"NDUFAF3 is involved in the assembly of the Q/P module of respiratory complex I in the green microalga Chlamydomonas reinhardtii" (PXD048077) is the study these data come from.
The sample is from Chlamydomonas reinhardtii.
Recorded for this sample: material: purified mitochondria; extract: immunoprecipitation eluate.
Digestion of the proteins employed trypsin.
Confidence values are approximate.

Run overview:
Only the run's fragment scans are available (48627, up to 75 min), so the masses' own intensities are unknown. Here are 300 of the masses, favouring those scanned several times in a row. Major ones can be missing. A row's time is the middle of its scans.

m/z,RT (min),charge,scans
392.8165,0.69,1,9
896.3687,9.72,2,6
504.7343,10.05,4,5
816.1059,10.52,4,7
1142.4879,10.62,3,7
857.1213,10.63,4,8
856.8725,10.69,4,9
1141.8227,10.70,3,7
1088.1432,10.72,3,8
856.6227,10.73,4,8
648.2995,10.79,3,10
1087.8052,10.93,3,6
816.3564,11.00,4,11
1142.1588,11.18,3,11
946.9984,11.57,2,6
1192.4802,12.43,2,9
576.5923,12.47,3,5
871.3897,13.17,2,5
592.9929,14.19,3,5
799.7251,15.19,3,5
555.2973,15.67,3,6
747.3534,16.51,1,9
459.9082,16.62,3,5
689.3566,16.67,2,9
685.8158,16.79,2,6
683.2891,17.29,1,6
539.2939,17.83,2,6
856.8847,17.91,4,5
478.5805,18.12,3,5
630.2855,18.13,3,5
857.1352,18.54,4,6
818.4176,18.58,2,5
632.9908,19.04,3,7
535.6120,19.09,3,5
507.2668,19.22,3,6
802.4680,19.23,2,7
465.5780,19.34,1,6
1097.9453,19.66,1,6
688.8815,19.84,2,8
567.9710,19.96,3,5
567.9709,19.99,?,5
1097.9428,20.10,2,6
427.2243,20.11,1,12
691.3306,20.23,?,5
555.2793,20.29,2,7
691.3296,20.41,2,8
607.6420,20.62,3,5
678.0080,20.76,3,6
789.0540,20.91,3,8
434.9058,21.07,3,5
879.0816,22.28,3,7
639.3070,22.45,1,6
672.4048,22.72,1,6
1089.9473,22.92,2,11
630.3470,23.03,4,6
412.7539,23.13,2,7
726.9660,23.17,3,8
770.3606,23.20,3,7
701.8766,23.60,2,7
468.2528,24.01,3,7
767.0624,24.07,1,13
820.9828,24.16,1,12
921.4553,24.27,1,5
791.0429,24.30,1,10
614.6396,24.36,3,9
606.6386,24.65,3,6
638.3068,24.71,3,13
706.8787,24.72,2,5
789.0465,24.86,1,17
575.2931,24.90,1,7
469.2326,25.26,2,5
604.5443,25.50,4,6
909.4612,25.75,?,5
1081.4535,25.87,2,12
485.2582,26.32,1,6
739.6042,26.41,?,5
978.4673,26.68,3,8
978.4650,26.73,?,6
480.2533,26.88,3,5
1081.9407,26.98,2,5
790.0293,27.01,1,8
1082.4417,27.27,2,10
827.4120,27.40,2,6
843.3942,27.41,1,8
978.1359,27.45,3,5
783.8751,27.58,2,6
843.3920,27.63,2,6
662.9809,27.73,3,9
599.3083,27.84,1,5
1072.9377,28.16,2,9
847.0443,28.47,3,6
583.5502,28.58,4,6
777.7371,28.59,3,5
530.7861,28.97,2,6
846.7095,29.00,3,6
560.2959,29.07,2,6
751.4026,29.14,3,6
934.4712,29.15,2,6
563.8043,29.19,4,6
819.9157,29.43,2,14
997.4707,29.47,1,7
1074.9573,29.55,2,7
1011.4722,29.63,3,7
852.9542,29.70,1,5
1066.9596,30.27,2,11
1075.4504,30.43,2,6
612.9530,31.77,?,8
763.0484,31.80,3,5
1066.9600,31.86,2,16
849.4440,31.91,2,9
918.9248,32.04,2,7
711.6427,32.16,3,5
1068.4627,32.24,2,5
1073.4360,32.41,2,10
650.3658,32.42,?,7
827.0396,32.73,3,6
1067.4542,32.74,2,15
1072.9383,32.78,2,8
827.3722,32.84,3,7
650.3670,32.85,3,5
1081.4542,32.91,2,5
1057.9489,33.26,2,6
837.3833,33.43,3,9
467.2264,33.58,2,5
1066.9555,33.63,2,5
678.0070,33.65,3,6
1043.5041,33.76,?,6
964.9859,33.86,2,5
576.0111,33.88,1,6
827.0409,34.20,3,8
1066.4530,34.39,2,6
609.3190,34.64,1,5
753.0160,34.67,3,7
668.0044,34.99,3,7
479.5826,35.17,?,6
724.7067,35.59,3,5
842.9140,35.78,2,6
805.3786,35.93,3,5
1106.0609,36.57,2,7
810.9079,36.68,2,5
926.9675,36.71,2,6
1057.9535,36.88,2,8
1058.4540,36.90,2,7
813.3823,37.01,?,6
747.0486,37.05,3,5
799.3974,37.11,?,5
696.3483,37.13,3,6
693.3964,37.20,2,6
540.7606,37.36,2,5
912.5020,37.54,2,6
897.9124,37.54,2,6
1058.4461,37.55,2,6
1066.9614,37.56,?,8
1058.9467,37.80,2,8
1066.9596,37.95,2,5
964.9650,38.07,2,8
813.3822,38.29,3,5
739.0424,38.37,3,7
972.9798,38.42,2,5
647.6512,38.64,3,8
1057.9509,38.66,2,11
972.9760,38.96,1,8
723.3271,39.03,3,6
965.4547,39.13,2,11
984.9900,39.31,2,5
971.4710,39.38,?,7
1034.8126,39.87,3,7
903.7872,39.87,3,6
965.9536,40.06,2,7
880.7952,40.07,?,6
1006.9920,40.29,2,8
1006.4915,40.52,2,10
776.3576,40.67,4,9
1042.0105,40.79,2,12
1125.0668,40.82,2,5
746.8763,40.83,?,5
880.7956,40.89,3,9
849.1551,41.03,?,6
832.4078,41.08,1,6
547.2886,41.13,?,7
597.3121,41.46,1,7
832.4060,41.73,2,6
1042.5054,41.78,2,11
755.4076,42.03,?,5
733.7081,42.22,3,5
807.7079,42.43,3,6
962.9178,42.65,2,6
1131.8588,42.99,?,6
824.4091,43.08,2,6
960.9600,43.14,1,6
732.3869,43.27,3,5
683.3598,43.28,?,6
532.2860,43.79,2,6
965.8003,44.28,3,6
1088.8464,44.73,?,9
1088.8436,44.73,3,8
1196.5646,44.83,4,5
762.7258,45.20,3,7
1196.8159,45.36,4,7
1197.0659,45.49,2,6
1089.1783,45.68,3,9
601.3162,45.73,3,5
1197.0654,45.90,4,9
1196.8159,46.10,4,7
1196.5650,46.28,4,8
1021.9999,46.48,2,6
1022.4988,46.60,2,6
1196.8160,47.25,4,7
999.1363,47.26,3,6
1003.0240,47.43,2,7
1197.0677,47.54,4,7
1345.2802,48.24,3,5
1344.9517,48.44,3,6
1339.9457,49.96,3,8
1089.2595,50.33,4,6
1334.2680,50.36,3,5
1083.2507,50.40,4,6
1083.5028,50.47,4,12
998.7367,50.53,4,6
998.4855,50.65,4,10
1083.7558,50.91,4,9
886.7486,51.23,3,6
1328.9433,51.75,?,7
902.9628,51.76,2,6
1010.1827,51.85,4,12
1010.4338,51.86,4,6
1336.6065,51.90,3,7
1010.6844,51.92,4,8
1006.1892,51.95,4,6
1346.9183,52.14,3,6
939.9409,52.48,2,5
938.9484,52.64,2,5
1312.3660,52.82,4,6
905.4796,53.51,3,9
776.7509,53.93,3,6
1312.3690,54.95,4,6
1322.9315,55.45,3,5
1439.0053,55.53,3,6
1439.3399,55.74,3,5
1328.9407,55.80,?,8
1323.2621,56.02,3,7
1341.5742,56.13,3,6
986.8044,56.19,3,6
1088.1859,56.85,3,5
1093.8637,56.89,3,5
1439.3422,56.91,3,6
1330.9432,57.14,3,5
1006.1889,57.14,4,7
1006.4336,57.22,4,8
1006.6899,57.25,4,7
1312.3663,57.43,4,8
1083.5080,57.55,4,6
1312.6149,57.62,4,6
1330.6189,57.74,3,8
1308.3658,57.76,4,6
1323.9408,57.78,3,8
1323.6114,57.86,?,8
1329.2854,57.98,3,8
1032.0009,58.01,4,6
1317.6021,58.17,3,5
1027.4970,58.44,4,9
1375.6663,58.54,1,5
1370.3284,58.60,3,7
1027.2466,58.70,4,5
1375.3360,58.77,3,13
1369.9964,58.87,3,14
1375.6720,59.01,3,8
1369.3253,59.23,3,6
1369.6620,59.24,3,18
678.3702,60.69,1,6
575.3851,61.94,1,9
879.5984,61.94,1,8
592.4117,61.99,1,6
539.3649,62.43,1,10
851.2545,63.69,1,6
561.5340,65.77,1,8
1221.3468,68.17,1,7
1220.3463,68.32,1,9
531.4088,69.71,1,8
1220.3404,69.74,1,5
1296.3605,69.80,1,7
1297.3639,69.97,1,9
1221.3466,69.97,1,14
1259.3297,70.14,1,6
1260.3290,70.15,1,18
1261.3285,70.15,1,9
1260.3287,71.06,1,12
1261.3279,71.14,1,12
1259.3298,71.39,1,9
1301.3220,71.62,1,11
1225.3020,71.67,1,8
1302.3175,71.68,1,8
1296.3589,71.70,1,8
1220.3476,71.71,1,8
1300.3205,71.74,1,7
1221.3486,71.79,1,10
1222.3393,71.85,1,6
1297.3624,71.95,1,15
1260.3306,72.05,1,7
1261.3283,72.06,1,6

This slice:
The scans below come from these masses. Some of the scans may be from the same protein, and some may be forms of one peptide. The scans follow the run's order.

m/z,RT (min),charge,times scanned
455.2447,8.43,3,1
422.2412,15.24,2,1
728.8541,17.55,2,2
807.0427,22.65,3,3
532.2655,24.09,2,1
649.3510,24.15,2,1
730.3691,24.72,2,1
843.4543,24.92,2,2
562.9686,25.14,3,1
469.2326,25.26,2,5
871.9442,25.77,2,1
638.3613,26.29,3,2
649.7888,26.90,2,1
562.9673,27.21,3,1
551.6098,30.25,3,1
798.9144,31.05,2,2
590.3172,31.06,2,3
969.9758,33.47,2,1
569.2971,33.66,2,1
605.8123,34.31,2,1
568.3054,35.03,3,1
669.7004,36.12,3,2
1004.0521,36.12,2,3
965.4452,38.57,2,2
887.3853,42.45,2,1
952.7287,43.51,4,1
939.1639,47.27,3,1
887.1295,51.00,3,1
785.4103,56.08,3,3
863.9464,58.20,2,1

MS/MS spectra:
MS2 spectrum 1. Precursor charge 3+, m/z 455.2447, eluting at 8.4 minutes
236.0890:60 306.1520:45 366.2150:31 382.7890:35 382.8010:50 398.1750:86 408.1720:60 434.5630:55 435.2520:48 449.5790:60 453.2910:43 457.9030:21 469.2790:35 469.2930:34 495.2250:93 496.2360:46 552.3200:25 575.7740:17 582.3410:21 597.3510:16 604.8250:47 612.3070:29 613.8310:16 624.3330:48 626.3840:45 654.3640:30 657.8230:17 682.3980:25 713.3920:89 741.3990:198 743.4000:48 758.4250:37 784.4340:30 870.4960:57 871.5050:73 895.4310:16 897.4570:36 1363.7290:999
Fragment assignments: y5 398.1750; y6 +P 495.2250; y11 895.4310; b4 469.2930; b6 +AG 597.3510; b7 +G 654.3640; b8 +S 741.3990; b9^2+ +K 435.2520; b14^2+ 604.8250
Peptide: RAQLAGGSKPAGGGH
Estimated confidence: 99%
Also possible: none
Source protein: NADH dehydrogenase [ubiquinone] iron-sulfur protein 5 (CHLRE_12g511200v5, Q6TH88)

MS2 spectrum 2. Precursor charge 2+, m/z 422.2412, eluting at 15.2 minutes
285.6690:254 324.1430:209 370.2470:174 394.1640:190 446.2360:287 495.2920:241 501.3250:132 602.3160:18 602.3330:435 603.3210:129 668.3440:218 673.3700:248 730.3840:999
Fragment assignments: y4 446.2360; y6 +GV 602.3330; y7 +A 673.3700; y8 +G 730.3840
Peptide: LGAGVVDGR
Estimated confidence: 90%
Also possible: none
Source protein: 5-methyltetrahydropteroyltriglutamate--homocysteine S-methyltransferase (CHLRE_03g180750v5, A8JH37)

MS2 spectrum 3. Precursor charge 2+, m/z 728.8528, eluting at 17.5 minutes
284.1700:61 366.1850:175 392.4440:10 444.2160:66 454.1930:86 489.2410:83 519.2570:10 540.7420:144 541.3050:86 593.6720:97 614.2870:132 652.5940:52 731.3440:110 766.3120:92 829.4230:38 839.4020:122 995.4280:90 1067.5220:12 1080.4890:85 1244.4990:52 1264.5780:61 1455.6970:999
Fragment assignments: none
Peptide: no confident match

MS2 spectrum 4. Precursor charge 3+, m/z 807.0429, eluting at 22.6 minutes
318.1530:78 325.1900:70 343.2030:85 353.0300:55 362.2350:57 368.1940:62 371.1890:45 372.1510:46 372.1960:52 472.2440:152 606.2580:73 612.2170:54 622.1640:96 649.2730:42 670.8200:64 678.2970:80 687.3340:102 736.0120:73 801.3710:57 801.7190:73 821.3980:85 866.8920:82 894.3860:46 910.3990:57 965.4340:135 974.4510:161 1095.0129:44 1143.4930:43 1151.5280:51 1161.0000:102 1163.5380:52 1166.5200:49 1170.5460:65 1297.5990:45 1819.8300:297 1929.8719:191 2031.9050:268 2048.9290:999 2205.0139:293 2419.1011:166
Fragment assignments: y5 606.2580; y18 1819.8300; y18^2+ 910.3990; y20^2+ +AG 974.4510; y21 +T 2048.9290; b4 371.1890; b5 +T 472.2440; y20-18 1929.8719; y20-18^2+ 965.4340; y21-17 2031.9050; prec-17^3+ 801.3710; prec 2419.1011
Peptide: EVAATAGPDAAAC(cam)RAASTAASC(cam)SPR
Estimated confidence: 60%
Also possible: none
Source protein: NOG1 N-terminal helical domain-containing protein (CHLRE_08g384355v5, A0A2K3DIA3), if the peptide is right

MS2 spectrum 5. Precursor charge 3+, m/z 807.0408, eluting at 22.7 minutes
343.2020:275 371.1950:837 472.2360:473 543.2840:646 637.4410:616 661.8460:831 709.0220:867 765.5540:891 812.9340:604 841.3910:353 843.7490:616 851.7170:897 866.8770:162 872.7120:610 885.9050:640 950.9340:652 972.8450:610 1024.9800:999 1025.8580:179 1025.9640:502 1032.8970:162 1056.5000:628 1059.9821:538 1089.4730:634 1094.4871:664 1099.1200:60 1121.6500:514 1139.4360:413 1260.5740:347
Fragment assignments: none
Peptide: GLRNSC(cam)TPGM(ox)AAAC(cam)AEPGVAAWR
Estimated confidence: 25%
Also possible: EVAATAGPDAAAC(cam)RAASTAASC(cam)SPR (prob. 15%)

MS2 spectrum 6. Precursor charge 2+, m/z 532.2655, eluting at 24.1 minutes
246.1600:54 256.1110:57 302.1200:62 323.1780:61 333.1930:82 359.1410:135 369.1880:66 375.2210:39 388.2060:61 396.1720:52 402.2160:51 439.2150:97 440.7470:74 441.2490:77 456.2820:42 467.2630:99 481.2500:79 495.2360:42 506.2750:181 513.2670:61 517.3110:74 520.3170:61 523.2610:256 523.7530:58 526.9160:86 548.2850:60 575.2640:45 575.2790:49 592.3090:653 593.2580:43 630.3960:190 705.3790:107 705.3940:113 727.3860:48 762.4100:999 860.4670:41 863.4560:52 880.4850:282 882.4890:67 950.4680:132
Fragment assignments: y2 +AR 246.1600; y6 592.3090; y7 +L 705.3940; y8 +G 762.4100; y10 +GM 950.4680; b3 +(ac)-AGM 302.1200; b4 +G 359.1410; y6-17 575.2790; prec-18^2+ 523.2610; prec-17^2+ 523.7530
Peptide: (ac)-AGMGLSTGTAR
Estimated confidence: 99%
Also possible: none
Source protein: NADH dehydrogenase [ubiquinone] iron-sulfur protein 5 (CHLRE_12g511200v5, Q6TH88)

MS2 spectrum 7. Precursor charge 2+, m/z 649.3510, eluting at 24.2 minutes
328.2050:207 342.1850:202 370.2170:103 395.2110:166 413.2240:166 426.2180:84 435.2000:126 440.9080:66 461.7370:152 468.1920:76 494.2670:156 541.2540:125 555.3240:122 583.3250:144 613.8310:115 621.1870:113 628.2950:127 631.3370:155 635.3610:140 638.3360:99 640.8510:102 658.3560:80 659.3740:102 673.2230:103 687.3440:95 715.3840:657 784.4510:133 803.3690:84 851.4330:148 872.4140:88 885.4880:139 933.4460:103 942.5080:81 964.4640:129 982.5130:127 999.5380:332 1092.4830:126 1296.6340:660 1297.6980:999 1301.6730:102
Fragment assignments: y7 658.3560; y8 +G 715.3840; y10 +GL 885.4880; y11 +G 942.5080; y12 +G 999.5380; y15^2+ +GGL 613.8310; b8 583.3250; y12-17 982.5130; a8 555.3240; prec 1297.6980
Peptide: AGGLGGGLGGGNIAAR
Estimated confidence: 90%
Also possible: none
Source protein: YdbS-like PH domain-containing protein (CHLRE_01g025350v5, A0A2K3E6F2)

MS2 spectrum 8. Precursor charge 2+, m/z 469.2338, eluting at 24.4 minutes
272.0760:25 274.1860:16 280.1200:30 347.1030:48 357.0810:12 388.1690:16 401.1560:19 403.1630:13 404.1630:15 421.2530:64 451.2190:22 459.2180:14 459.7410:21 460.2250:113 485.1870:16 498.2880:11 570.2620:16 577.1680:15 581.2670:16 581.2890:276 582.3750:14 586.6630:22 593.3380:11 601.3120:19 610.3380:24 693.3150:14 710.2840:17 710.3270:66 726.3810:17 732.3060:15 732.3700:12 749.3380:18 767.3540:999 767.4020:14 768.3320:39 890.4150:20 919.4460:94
Fragment assignments: y2 +VR 274.1860; y3 +F 421.2530; y4 +C(cam) 581.2890; y5 +E 710.3270; y6 +G 767.3540; y5-17 693.3150; y6-18 749.3380; prec-18^2+ 460.2250; internal GEC(cam) 347.1030
Peptide: GIGEC(cam)FVR
Estimated confidence: 99%
Also possible: none
Source protein: ADP,ATP carrier protein (ABT, P27080)

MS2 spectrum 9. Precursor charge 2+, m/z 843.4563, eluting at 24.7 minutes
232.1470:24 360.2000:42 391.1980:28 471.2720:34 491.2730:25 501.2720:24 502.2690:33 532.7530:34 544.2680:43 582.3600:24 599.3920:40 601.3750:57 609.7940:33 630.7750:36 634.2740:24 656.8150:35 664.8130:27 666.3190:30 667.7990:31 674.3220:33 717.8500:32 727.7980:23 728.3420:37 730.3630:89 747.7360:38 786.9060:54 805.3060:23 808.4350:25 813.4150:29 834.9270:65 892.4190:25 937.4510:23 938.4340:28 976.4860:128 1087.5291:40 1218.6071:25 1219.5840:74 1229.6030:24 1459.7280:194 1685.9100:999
Fragment assignments: y3 +QGR 360.2000; y5 +IK 601.3750; y8 +DEM 976.4860; y10 +NQ 1218.6071; y10^2+ 609.7940; y12 +IQ 1459.7280; y12^2+ 730.3630; y13^2+ +L 786.9060; b5 582.3600; y4-17 471.2720; y9-17 1087.5291; y9-17^2+ 544.2680; y11-18^2+ 664.8130; b7-17 808.4350; b8-17 937.4510; prec-17^2+ 834.9270; internal EMIK 502.2690
Peptide: LLIQNQDEMIKQGR
Estimated confidence: 99%
Also possible: none
Source protein: ADP,ATP carrier protein (ABT, P27080)

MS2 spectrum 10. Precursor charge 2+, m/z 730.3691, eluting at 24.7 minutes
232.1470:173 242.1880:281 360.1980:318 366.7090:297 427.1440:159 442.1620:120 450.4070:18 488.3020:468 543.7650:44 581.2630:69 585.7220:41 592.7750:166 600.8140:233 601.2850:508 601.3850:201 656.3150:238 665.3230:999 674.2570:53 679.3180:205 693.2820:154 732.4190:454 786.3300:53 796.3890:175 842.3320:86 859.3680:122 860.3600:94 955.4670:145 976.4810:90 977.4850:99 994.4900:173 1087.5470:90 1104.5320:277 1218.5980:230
Relative to scan 9, this peptide measures about 226.17 Da lighter. Recurring here: that scan's y3, y5, y8 and y10.
Fragment assignments: y3 +QGR 360.1980; y4 +K 488.3020; y5 +I 601.3850; y6 +M 732.4190; y6^2+ 366.7090; y8 +DE 976.4810; y9 +Q 1104.5320; y10 +N 1218.5980; b7 859.3680; y9-18^2+ 543.7650; y10-17^2+ 601.2850; y11-17^2+ 665.3230; b5-18 581.2630; b7-17 842.3320; internal IK 242.1880; y8 13C 977.4850
Peptide: IQNQDEMIKQGR
Estimated confidence: 99%
Also possible: none
Source protein: ADP,ATP carrier protein (ABT, P27080)

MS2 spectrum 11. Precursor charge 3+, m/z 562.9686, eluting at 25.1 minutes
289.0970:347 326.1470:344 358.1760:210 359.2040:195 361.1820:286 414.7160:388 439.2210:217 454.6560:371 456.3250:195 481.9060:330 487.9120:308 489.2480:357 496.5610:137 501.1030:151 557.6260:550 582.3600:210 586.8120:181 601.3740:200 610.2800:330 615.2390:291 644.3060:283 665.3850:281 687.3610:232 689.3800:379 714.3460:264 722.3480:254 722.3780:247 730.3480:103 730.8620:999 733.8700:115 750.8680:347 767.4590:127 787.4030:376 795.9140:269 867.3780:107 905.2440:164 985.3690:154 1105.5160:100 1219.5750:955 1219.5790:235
Fragment assignments: y3 +Q(deam)GR 361.1820; y9 1105.5160; y10 +N 1219.5750; y12^2+ +IQ 730.8620; y13^2+ +L 787.4030; b5 582.3600; y12-17^2+ 722.3480
Peptide: LLIQNQDEMIKQ(deam)GR
Estimated confidence: 45%
Also possible: LLIQNQ(deam)DEMIKQGR (prob. 25%); LLIQN(deam)QDEMIKQGR (prob. 5%)
Source protein: ADP,ATP carrier protein (ABT, P27080), if the peptide is right

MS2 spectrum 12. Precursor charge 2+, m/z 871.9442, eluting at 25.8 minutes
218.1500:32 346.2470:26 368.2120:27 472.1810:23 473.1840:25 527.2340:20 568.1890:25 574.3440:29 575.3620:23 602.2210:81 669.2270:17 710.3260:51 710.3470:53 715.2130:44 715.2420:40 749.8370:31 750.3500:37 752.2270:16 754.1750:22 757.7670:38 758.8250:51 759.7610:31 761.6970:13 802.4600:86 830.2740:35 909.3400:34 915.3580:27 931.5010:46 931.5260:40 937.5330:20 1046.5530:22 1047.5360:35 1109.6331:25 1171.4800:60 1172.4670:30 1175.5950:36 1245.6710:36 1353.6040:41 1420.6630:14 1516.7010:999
Fragment assignments: y2 +AK 218.1500; y3 +K 346.2470; y7 802.4600; y8 +E 931.5010; y9 +D 1046.5530; y10 +E 1175.5950; y12^2+ +DE 710.3260; y13 +P 1516.7010; y13-18^2+ 749.8370; y13-17^2+ 750.3500; internal PDEEDE 715.2420
Peptide: LIPDEEDEDLVEKAK
Estimated confidence: 99%
Also possible: none
Source protein: Maintenance of Photosystem II under High light 2 C-terminal domain-containing protein (CHLRE_06g256250v5, A8HY43)

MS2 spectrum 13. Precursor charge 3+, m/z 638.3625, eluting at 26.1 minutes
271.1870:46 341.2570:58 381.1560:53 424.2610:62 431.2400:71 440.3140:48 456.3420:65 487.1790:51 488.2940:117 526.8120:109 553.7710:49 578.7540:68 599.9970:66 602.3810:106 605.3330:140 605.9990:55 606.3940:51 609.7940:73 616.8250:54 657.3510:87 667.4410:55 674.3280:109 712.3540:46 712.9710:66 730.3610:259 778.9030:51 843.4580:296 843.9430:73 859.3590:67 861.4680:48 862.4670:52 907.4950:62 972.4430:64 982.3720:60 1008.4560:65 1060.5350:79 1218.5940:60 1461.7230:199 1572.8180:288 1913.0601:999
Compared with scan 9, this peptide measures about 227.17 Da heavier. The peaks in common include that scan's y10, y10^2+ and y12^2+.
Fragment assignments: y4 488.2940; y7 +EMI 861.4680; y7^2+ 431.2400; y10 +NQD 1218.5940; y10^2+ 609.7940; y12^2+ +IQ 730.3610; y13 +L 1572.8180; y14^2+ +L 843.4580; y15^2+ +K 907.4950; b3 +VKL 341.2570; b9^2+ 526.8120; prec 1913.0601; internal NQDE 487.1790; y7 13C 862.4670
Peptide: VKLLIQNQDEMIKQGR
Estimated confidence: 90%
Also possible: none
Source protein: ADP,ATP carrier protein (ABT, P27080)

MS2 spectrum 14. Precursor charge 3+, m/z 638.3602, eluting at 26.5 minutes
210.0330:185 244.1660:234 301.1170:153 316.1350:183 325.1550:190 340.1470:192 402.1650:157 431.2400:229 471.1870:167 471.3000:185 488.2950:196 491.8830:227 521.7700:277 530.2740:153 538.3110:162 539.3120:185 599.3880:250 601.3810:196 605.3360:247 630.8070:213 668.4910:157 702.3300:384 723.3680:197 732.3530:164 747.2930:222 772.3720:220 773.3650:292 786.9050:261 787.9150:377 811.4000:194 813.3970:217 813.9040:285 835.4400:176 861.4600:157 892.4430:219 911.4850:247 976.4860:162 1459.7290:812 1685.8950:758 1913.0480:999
Same precursor as scan 13 and at about the same time. Shared peaks include scan 13's y4, y7 and y7^2+.
Fragment assignments: y4 488.2950; y5 +I 601.3810; y7 +EM 861.4600; y7^2+ 431.2400; y8 +D 976.4860; y12 1459.7290; y13^2+ +L 786.9050; y14 +L 1685.8950; y15^3+ +K 605.3360
Peptide: VKLLIQNQDEMIKQGR
Estimated confidence: 90%
Also possible: none
Source protein: ADP,ATP carrier protein (ABT, P27080)

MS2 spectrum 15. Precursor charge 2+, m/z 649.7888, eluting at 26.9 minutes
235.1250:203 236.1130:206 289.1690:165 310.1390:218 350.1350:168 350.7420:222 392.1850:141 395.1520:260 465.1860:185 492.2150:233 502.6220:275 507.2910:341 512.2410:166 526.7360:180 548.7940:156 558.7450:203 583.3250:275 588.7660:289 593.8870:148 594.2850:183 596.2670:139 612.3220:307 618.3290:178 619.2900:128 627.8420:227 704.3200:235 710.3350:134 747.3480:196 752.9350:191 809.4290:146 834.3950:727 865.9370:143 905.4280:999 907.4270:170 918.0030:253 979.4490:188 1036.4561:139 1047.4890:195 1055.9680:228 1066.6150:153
Fragment assignments: y5 618.3290; y7 +SE 834.3950; y8 +A 905.4280; y9 +M 1036.4561; b4 465.1860
Peptide: DFMASENLTDR
Estimated confidence: 90%
Also possible: none
Source protein: Maintenance of Photosystem II under High light 2 C-terminal domain-containing protein (CHLRE_06g256250v5, A8HY43)

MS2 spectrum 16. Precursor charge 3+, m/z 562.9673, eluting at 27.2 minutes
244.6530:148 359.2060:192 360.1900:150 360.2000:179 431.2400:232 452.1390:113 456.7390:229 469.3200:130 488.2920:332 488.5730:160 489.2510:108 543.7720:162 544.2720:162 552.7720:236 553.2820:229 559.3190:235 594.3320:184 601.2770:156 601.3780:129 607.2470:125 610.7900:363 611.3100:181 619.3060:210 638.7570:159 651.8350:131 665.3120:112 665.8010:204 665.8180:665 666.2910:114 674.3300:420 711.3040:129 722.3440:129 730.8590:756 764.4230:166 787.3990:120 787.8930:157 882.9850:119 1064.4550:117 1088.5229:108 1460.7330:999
Compared with scan 9, this peptide measures about 0.98 Da heavier. The peaks in common include scan 9's y3 and y5. Moved by the same mass, divided by the ion's charge: that scan's y12 to 1460.7330, y12^2+ to 730.8590, y13^2+ to 787.3990.
Fragment assignments: y3 +QGR 360.2000; y4 +K 488.2920; y4^2+ 244.6530; y5 +I 601.3780; y7^2+ +EM 431.2400; y9^2+ +QD 552.7720; y11^2+ +QN(deam) 674.3300; y12 +I 1460.7330; y12^2+ 730.8590; y13^2+ +L 787.3990; y9-18^2+ 543.7720; y9-17^2+ 544.2720; y10-18^2+ 601.2770; y11-18^2+ 665.3120; y11-17^2+ 665.8010; y12-17^2+ 722.3440
Peptide: LLIQN(deam)QDEMIKQGR
Estimated confidence: 80%
Also possible: LLIQ(deam)NQDEMIKQGR (prob. 10%); LLIQNQ(deam)DEMIKQGR (prob. 5%)
Source protein: ADP,ATP carrier protein (ABT, P27080)

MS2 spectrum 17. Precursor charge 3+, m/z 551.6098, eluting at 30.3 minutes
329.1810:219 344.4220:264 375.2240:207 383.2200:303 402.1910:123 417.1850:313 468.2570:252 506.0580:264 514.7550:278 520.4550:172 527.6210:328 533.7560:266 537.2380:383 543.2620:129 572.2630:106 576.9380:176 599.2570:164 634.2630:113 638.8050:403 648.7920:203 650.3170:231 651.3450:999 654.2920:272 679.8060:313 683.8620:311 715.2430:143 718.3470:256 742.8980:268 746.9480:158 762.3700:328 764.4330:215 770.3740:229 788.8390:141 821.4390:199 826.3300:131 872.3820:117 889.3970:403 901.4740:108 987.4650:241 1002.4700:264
Fragment assignments: y5 651.3450; y6 +L 764.4330; y7 +G 821.4390; y8^2+ +N 468.2570; y11^2+ +RQF 683.8620; b9 889.3970; b10 +L 1002.4700
Peptide: GGGDRQFNGLVDVYR
Estimated confidence: 90%
Also possible: none
Source protein: ADP,ATP carrier protein (ABT, P27080)

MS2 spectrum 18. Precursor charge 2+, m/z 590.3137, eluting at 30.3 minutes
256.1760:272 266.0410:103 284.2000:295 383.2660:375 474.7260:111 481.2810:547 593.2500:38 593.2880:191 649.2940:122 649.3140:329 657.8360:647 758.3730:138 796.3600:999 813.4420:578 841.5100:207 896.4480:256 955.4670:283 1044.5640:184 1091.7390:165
Fragment assignments: y7 649.2940; y8 +F 796.3600; b3 +VLA 284.2000; b4 +V 383.2660; y10-18^2+ 474.7260
Peptide: VLAVFGSGTDGR via the M+1 peak
Estimated confidence: 75%
Also possible: none
Source protein: RCC1-like domain-containing protein (CHLRE_01g025900v5, A0A2K3E6F1), if the peptide is right

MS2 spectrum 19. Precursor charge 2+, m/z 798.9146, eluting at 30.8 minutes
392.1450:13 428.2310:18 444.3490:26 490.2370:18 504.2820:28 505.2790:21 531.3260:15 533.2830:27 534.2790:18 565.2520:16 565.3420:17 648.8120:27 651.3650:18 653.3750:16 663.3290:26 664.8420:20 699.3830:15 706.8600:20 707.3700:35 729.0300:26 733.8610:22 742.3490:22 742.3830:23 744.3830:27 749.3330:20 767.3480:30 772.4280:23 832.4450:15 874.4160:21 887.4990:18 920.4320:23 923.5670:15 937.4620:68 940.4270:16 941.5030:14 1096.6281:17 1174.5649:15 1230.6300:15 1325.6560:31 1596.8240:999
Fragment assignments: y6 767.3480; y8 +GI 937.4620; y9^2+ +K 533.2830; y11 +PY 1325.6560; y11^2+ 663.3290; y12^2+ +S 706.8600; y13^2+ +A 742.3830; b9 887.4990; y6-18 749.3330; y8-17 920.4320; y13-17^2+ 733.8610; b7-18 699.3830; prec 1596.8240
Peptide: LASPYKGIGEC(cam)FVR
Estimated confidence: 99%
Also possible: none
Source protein: ADP,ATP carrier protein (ABT, P27080)

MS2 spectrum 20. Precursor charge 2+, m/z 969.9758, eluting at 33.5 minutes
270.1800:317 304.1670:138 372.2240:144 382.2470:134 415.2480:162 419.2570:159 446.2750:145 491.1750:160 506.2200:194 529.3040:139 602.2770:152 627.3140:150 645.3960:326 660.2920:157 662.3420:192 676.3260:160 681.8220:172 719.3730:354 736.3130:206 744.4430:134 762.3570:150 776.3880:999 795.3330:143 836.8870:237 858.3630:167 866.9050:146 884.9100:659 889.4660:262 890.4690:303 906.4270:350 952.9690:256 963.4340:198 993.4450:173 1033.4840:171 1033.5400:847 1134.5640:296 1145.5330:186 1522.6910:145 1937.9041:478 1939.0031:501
Fragment assignments: y6 662.3420; y7 +G 719.3730; y8 +G 776.3880; y9 +L 889.4660; y11 +GS 1033.5400; y12 +T 1134.5640; y16 1522.6910; y18^2+ +VF 884.9100; b3 +AVV 270.1800; b7 676.3260; b9 +ET 906.4270; b10 +G 963.4340; y3-17 372.2240; b12-18 1145.5330
Peptide: AVVFGSDETGSLGGGTDTLR
Estimated confidence: 99%
Also possible: none
Source protein: RCC1-like domain-containing protein (CHLRE_01g025900v5, A0A2K3E6F1)

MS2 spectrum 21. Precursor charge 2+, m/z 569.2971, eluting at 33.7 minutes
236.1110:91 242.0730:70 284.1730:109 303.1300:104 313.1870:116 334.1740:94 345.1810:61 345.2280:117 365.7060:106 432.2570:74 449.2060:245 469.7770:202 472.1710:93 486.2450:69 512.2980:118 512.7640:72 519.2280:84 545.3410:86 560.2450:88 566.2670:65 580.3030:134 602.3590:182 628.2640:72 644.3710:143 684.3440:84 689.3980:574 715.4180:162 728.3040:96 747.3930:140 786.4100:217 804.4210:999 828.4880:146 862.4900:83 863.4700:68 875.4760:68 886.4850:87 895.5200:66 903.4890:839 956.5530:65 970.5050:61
Fragment assignments: y4 432.2570; y5 +I 545.3410; y6 +G 602.3590; y7 +S 689.3980; y8 +D 804.4210; y9 +V 903.4890; b3 +SFV 334.1740; b4 +D 449.2060; y8-18 786.4100
Peptide: SFVDSGILSGR
Estimated confidence: 99%
Also possible: none
Source protein: 5-methyltetrahydropteroyltriglutamate--homocysteine S-methyltransferase (CHLRE_03g180750v5, A8JH37)

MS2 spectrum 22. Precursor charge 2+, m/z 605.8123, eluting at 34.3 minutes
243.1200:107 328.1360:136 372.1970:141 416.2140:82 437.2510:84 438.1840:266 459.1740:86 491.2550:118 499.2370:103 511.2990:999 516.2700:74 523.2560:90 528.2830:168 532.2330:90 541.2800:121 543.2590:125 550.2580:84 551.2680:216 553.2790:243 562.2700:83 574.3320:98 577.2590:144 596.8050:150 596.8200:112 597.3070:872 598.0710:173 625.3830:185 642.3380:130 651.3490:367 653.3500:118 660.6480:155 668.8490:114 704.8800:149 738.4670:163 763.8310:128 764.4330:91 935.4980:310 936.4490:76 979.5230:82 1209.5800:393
Fragment assignments: y3 +VYR 437.2510; y5 +VD 651.3490; y6 +L 764.4330; y8 +NG 935.4980; b5-17 543.2590; prec-18^2+ 596.8050; prec-17^2+ 597.3070
Peptide: QFNGLVDVYR
Estimated confidence: 90%
Also possible: none
Source protein: ADP,ATP carrier protein (ABT, P27080)

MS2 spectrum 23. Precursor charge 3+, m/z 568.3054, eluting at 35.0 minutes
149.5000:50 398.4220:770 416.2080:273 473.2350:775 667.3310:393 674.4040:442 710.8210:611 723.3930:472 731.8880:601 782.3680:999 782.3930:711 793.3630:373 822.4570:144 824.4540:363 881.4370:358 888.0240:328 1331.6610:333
Fragment assignments: y5 667.3310; y6 +D 782.3680; y7 +V 881.4370; b3 +C(cam)VR 416.2080; b6 +PPL 723.3930; b7 +V 822.4570
Peptide: C(cam)VRPPLVVDDITYR
Estimated confidence: 90%
Also possible: none
Source protein: 5-methyltetrahydropteroyltriglutamate--homocysteine S-methyltransferase (CHLRE_03g180750v5, A8JH37)

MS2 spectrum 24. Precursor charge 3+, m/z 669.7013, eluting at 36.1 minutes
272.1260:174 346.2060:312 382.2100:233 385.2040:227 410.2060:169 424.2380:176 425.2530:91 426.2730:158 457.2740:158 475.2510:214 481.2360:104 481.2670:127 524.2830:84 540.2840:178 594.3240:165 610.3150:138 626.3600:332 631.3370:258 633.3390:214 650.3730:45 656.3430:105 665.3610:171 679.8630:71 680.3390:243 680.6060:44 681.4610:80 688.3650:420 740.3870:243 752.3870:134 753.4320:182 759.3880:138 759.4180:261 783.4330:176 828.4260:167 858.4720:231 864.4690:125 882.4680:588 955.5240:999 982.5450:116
Fragment assignments: y4 346.2060; y5 +E 475.2510; y7 +GV 631.3370; y8 +G 688.3650; y9 +A 759.3880; y10 +V 858.4720; y11 +P 955.5240; y19^2+ 783.4330; b6 626.3600; b8 +GG 740.3870; b10 +AA 882.4680; b7-18 665.3610; b10-18 864.4690; internal EAA 272.1260; internal PVAGG 382.2100; internal LQLA 426.2730
Peptide: AELQLAGGAAVAPVAGGVEAAGK
Estimated confidence: 99%
Also possible: none
Source protein: 5-methyltetrahydropteroyltriglutamate--homocysteine S-methyltransferase (CHLRE_03g180750v5, A8JH37)

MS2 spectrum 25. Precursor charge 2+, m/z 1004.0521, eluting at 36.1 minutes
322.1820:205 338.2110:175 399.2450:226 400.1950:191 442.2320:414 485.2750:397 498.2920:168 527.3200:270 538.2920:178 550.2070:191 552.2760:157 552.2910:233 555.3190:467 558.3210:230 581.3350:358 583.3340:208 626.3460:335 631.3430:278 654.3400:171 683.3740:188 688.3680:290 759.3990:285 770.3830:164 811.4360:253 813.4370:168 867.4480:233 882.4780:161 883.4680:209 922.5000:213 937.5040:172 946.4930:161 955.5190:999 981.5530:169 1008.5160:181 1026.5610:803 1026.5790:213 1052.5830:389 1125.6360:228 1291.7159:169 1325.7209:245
Same neutral mass as scan 24, at another charge and at about the same time. Shared peaks include that scan's b6, b10, y7, y8, y9 and y11.
Fragment assignments: y7 631.3430; y8 +G 688.3680; y9 +A 759.3990; y11 +PV 955.5190; y12 +A 1026.5610; y13 +V 1125.6360; b4 442.2320; b5 +L 555.3190; b6 +A 626.3460; b7 +G 683.3740; b9 +GA 811.4360; b10 +A 882.4780; b11 +V 981.5530; b12 +A 1052.5830; y11-18 937.5040; b5-17 538.2920; a5 527.3200
Peptide: AELQLAGGAAVAPVAGGVEAAGK
Estimated confidence: 99%
Also possible: none
Source protein: 5-methyltetrahydropteroyltriglutamate--homocysteine S-methyltransferase (CHLRE_03g180750v5, A8JH37)

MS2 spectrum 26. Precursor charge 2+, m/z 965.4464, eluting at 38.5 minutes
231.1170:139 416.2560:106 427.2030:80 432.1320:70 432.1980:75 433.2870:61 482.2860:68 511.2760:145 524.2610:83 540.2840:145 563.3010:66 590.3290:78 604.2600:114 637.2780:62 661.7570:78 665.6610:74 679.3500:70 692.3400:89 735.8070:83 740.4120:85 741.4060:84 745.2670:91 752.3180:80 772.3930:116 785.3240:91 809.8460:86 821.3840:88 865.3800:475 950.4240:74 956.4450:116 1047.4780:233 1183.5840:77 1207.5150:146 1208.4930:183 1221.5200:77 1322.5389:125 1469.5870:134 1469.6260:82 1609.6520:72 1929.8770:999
Fragment assignments: y4 563.3010; y5 +E 692.3400; y6 +E 821.3840; y7 +E 950.4240; y8 +P 1047.4780; y9 +C(cam) 1207.5150; y9^2+ 604.2600; y10 +D 1322.5389; y11 +F 1469.5870; y13^2+ +LF 865.3800; b5-18 590.3290; b13-18 1609.6520; prec-18^2+ 956.4450; prec 1929.8770; internal PEEEME 745.2670
Peptide: TVLFFDC(cam)PEEEMEKR
Estimated confidence: 99%
Also possible: none
Source protein: adenylate kinase (CHLRE_01g029750v5, A0A2K3E6L7)

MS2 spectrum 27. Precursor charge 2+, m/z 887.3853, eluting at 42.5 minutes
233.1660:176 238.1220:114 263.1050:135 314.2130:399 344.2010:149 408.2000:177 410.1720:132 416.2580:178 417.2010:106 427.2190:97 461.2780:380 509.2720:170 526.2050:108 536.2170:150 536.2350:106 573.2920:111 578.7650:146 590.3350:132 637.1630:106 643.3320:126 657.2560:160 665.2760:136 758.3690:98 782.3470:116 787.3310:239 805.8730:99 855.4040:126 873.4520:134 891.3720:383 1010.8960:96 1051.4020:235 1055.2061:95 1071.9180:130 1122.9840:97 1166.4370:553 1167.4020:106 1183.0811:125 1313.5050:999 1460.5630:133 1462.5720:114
Relative to scan 26, the neutral mass is about 156.12 Da lighter. Moved by the same mass, divided by the ion's charge: scan 26's y6 to 665.2760 (y5 here), y8 to 891.3720 (y7 here), y9 to 1051.4020 (y8 here), y9^2+ to 526.2050 (y8^2+ here), y10 to 1166.4370 (y9 here).
Fragment assignments: y4 536.2350; y5 +E 665.2760; y7 +PE 891.3720; y8 +C(cam) 1051.4020; y8^2+ 526.2050; y9 +D 1166.4370; y10 +F 1313.5050; y10^2+ 657.2560; y11 +F 1460.5630; y12^2+ +L 787.3310; b3 +TVL 314.2130; b4 +F 461.2780; b5-18 590.3350; internal FFD 410.1720
Peptide: TVLFFDC(cam)PEEEMEK
Estimated confidence: 99%
Also possible: none
Source protein: adenylate kinase (CHLRE_01g029750v5, A0A2K3E6L7)

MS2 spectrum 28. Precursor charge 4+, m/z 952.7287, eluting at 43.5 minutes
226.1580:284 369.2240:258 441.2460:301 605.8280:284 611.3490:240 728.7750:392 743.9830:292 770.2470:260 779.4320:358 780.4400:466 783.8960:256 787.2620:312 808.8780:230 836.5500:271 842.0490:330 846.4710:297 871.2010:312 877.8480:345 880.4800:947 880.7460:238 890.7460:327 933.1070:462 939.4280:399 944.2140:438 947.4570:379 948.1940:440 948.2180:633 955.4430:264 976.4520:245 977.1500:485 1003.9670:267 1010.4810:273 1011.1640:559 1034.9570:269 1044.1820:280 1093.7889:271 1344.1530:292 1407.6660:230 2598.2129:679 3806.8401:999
Fragment assignments: none
Peptide: no reliable match

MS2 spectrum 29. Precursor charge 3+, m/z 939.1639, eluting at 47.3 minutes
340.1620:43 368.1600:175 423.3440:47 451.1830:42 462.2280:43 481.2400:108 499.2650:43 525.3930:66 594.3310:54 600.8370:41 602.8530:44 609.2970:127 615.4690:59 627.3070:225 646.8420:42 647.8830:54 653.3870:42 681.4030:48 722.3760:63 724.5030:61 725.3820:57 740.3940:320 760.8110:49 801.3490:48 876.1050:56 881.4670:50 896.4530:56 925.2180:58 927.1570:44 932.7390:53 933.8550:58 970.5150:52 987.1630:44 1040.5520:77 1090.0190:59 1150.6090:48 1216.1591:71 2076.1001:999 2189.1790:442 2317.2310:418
Fragment assignments: y19 2076.1001; y20 +L 2189.1790; y21 +Q 2317.2310; b5 627.3070; b6 +L 740.3940; y21-17^2+ 1150.6090; b3-18 368.1600; b4-18 481.2400; b5-18 609.2970; b6-18 722.3760
Peptide: EQQLQLPAFPTTTIGSFPQTAEVRR
Estimated confidence: 60%
Also possible: none
Source protein: 5-methyltetrahydropteroyltriglutamate--homocysteine S-methyltransferase (CHLRE_03g180750v5, A8JH37), if the peptide is right

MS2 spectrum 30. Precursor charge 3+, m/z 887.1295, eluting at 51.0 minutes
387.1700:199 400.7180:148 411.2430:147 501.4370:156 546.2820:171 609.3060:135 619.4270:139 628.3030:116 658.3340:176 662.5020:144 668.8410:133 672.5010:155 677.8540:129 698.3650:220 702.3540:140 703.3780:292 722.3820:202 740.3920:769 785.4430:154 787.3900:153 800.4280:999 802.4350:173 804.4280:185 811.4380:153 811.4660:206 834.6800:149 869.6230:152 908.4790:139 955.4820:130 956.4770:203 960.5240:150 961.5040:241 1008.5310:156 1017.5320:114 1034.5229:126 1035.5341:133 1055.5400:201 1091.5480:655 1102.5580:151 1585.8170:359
Fragment assignments: y6 703.3780; y7 +P 800.4280; y7^2+ 400.7180; y9 +SF 1034.5229; y10 +G 1091.5480; y10^2+ 546.2820; b6 740.3920; b8 +PA 908.4790; b9 +F 1055.5400; y19-17^2+ 1008.5310; b5-18 609.3060; b6-18 722.3820; y9 13C 1035.5341
Peptide: EQQLQLPAFPTTTIGSFPQTAEVR
Estimated confidence: 90%
Also possible: none
Source protein: 5-methyltetrahydropteroyltriglutamate--homocysteine S-methyltransferase (CHLRE_03g180750v5, A8JH37)

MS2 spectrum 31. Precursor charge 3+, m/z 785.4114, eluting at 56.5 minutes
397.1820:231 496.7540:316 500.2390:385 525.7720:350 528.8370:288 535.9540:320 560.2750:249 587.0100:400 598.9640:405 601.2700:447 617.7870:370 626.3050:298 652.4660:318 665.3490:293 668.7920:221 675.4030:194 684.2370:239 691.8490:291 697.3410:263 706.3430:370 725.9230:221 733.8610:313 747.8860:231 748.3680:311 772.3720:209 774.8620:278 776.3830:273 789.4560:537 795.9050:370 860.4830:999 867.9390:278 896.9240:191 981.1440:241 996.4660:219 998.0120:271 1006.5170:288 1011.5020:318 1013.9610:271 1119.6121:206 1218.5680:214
Fragment assignments: y7 675.4030; y9 +GG 789.4560; y10 +A 860.4830; b4 500.2390; b9^2+ 560.2750; b10^2+ +D 617.7870; b19^2+ 1011.5020; b13-17^2+ 774.8620
Peptide: (ac)-AKEEKNFMVDFLAGGLSAAVSK
Estimated confidence: 90%
Also possible: none
Source protein: ADP,ATP carrier protein (ABT, P27080)

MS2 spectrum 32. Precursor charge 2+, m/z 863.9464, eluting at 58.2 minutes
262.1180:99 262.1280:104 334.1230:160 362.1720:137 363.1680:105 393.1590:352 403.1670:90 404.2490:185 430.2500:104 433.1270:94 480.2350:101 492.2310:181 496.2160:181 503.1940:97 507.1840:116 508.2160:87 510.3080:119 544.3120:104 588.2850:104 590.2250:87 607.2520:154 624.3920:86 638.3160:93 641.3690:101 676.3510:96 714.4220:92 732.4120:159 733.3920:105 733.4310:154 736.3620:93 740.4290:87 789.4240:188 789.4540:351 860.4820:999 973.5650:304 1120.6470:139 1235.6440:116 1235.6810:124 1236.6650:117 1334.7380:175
Fragment assignments: y4 404.2490; y8 732.4120; y9 +G 789.4540; y10 +A 860.4820; y11 +L 973.5650; y12 +F 1120.6470; y13 +D 1235.6810; y14 +V 1334.7380; y15^2+ +M 733.3920; b2 +NF 262.1180; b3 +M 393.1590; b4 +V 492.2310; b5 +D 607.2520; y6-18 544.3120; y8-18 714.4220; b5-17 590.2250; internal VDF 362.1720
Peptide: NFMVDFLAGGLSAAVSK
Estimated confidence: 99%
Also possible: none
Source protein: ADP,ATP carrier protein (ABT, P27080)

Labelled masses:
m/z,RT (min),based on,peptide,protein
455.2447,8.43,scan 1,RAQLAGGSKPAGGGH,NADH dehydrogenase [ubiquinone] iron-sulfur protein 5 (Q6TH88)
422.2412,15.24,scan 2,LGAGVVDGR,5-methyltetrahydropteroyltriglutamate--homocysteine S-methyltransferase (A8JH37)
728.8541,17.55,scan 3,not assigned,-
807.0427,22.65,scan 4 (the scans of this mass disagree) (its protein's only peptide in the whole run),EVAATAGPDAAAC(cam)RAASTAASC(cam)SPR (uncertain),"NOG1 N-terminal helical domain-containing protein (A0A2K3DIA3), if the peptide is right (rests on one peptide)"
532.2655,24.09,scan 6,(ac)-AGMGLSTGTAR,NADH dehydrogenase [ubiquinone] iron-sulfur protein 5 (Q6TH88)
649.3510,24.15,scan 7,AGGLGGGLGGGNIAAR,YdbS-like PH domain-containing protein (A0A2K3E6F2)
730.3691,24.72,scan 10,IQNQDEMIKQGR,ABT
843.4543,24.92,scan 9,LLIQNQDEMIKQGR,ABT
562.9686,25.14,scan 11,LLIQNQDEMIKQ(deam)GR (only a guess),"ABT, if the peptide is right"
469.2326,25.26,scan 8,GIGEC(cam)FVR,ABT
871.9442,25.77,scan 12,LIPDEEDEDLVEKAK,Maintenance of Photosystem II under High light 2 C-terminal domain-containing protein (A8HY43)
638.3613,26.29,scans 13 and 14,VKLLIQNQDEMIKQGR,ABT
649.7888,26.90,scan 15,DFMASENLTDR,Maintenance of Photosystem II under High light 2 C-terminal domain-containing protein (A8HY43)
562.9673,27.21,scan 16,LLIQN(deam)QDEMIKQGR (site uncertain),ABT
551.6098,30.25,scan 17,GGGDRQFNGLVDVYR,ABT
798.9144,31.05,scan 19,LASPYKGIGEC(cam)FVR,ABT
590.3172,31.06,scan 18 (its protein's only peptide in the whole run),VLAVFGSGTDGR via the M+1 peak (uncertain),"RCC1-like domain-containing protein (A0A2K3E6F1), if the peptide is right (rests on one peptide)"
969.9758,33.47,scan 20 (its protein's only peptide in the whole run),AVVFGSDETGSLGGGTDTLR,RCC1-like domain-containing protein (A0A2K3E6F1) (rests on one peptide)
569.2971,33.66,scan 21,SFVDSGILSGR,5-methyltetrahydropteroyltriglutamate--homocysteine S-methyltransferase (A8JH37)
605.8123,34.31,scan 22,QFNGLVDVYR,ABT
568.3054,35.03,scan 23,C(cam)VRPPLVVDDITYR,5-methyltetrahydropteroyltriglutamate--homocysteine S-methyltransferase (A8JH37)
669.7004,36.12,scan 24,AELQLAGGAAVAPVAGGVEAAGK,5-methyltetrahydropteroyltriglutamate--homocysteine S-methyltransferase (A8JH37)
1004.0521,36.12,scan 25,AELQLAGGAAVAPVAGGVEAAGK,5-methyltetrahydropteroyltriglutamate--homocysteine S-methyltransferase (A8JH37)
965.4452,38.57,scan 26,TVLFFDC(cam)PEEEMEKR,adenylate kinase (A0A2K3E6L7)
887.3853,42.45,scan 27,TVLFFDC(cam)PEEEMEK,adenylate kinase (A0A2K3E6L7)
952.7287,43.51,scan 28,not assigned,-
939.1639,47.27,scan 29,EQQLQLPAFPTTTIGSFPQTAEVRR (uncertain),"5-methyltetrahydropteroyltriglutamate--homocysteine S-methyltransferase (A8JH37), if the peptide is right"
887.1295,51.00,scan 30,EQQLQLPAFPTTTIGSFPQTAEVR,5-methyltetrahydropteroyltriglutamate--homocysteine S-methyltransferase (A8JH37)
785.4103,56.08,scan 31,(ac)-AKEEKNFMVDFLAGGLSAAVSK,ABT
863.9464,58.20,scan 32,NFMVDFLAGGLSAAVSK,ABT

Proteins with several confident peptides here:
- Scans 1 and 6: 2 peptides of NADH dehydrogenase [ubiquinone] iron-sulfur protein 5 (CHLRE_12g511200v5, Q6TH88). These scans cover residues 2-12 and 67-81 of its 81 residues.
- Scans 2, 21, 23, 24, 25 and 30: 5 peptides of 5-methyltetrahydropteroyltriglutamate--homocysteine S-methyltransferase (CHLRE_03g180750v5, A8JH37). These scans cover residues 296-304, 437-460, 535-548, 729-739 and 775-797 of its 815 residues. Scan 29 may belong here too.
- Scans 8, 9, 10, 13, 14, 16, 17, 19, 22, 31 and 32: 9 peptides of ADP,ATP carrier protein (ABT, P27080). These scans cover residues 2-23, 32-61 and 150-164 of its 308 residues. Scan 11 may belong here too.
- Scans 12 and 15: 2 peptides of Maintenance of Photosystem II under High light 2 C-terminal domain-containing protein (CHLRE_06g256250v5, A8HY43). These scans cover residues 51-65 and 81-91 of its 196 residues.
- Scans 26 and 27: 2 peptides of adenylate kinase (CHLRE_01g029750v5, A0A2K3E6L7). These scans cover residues 165-179 of its 1747 residues.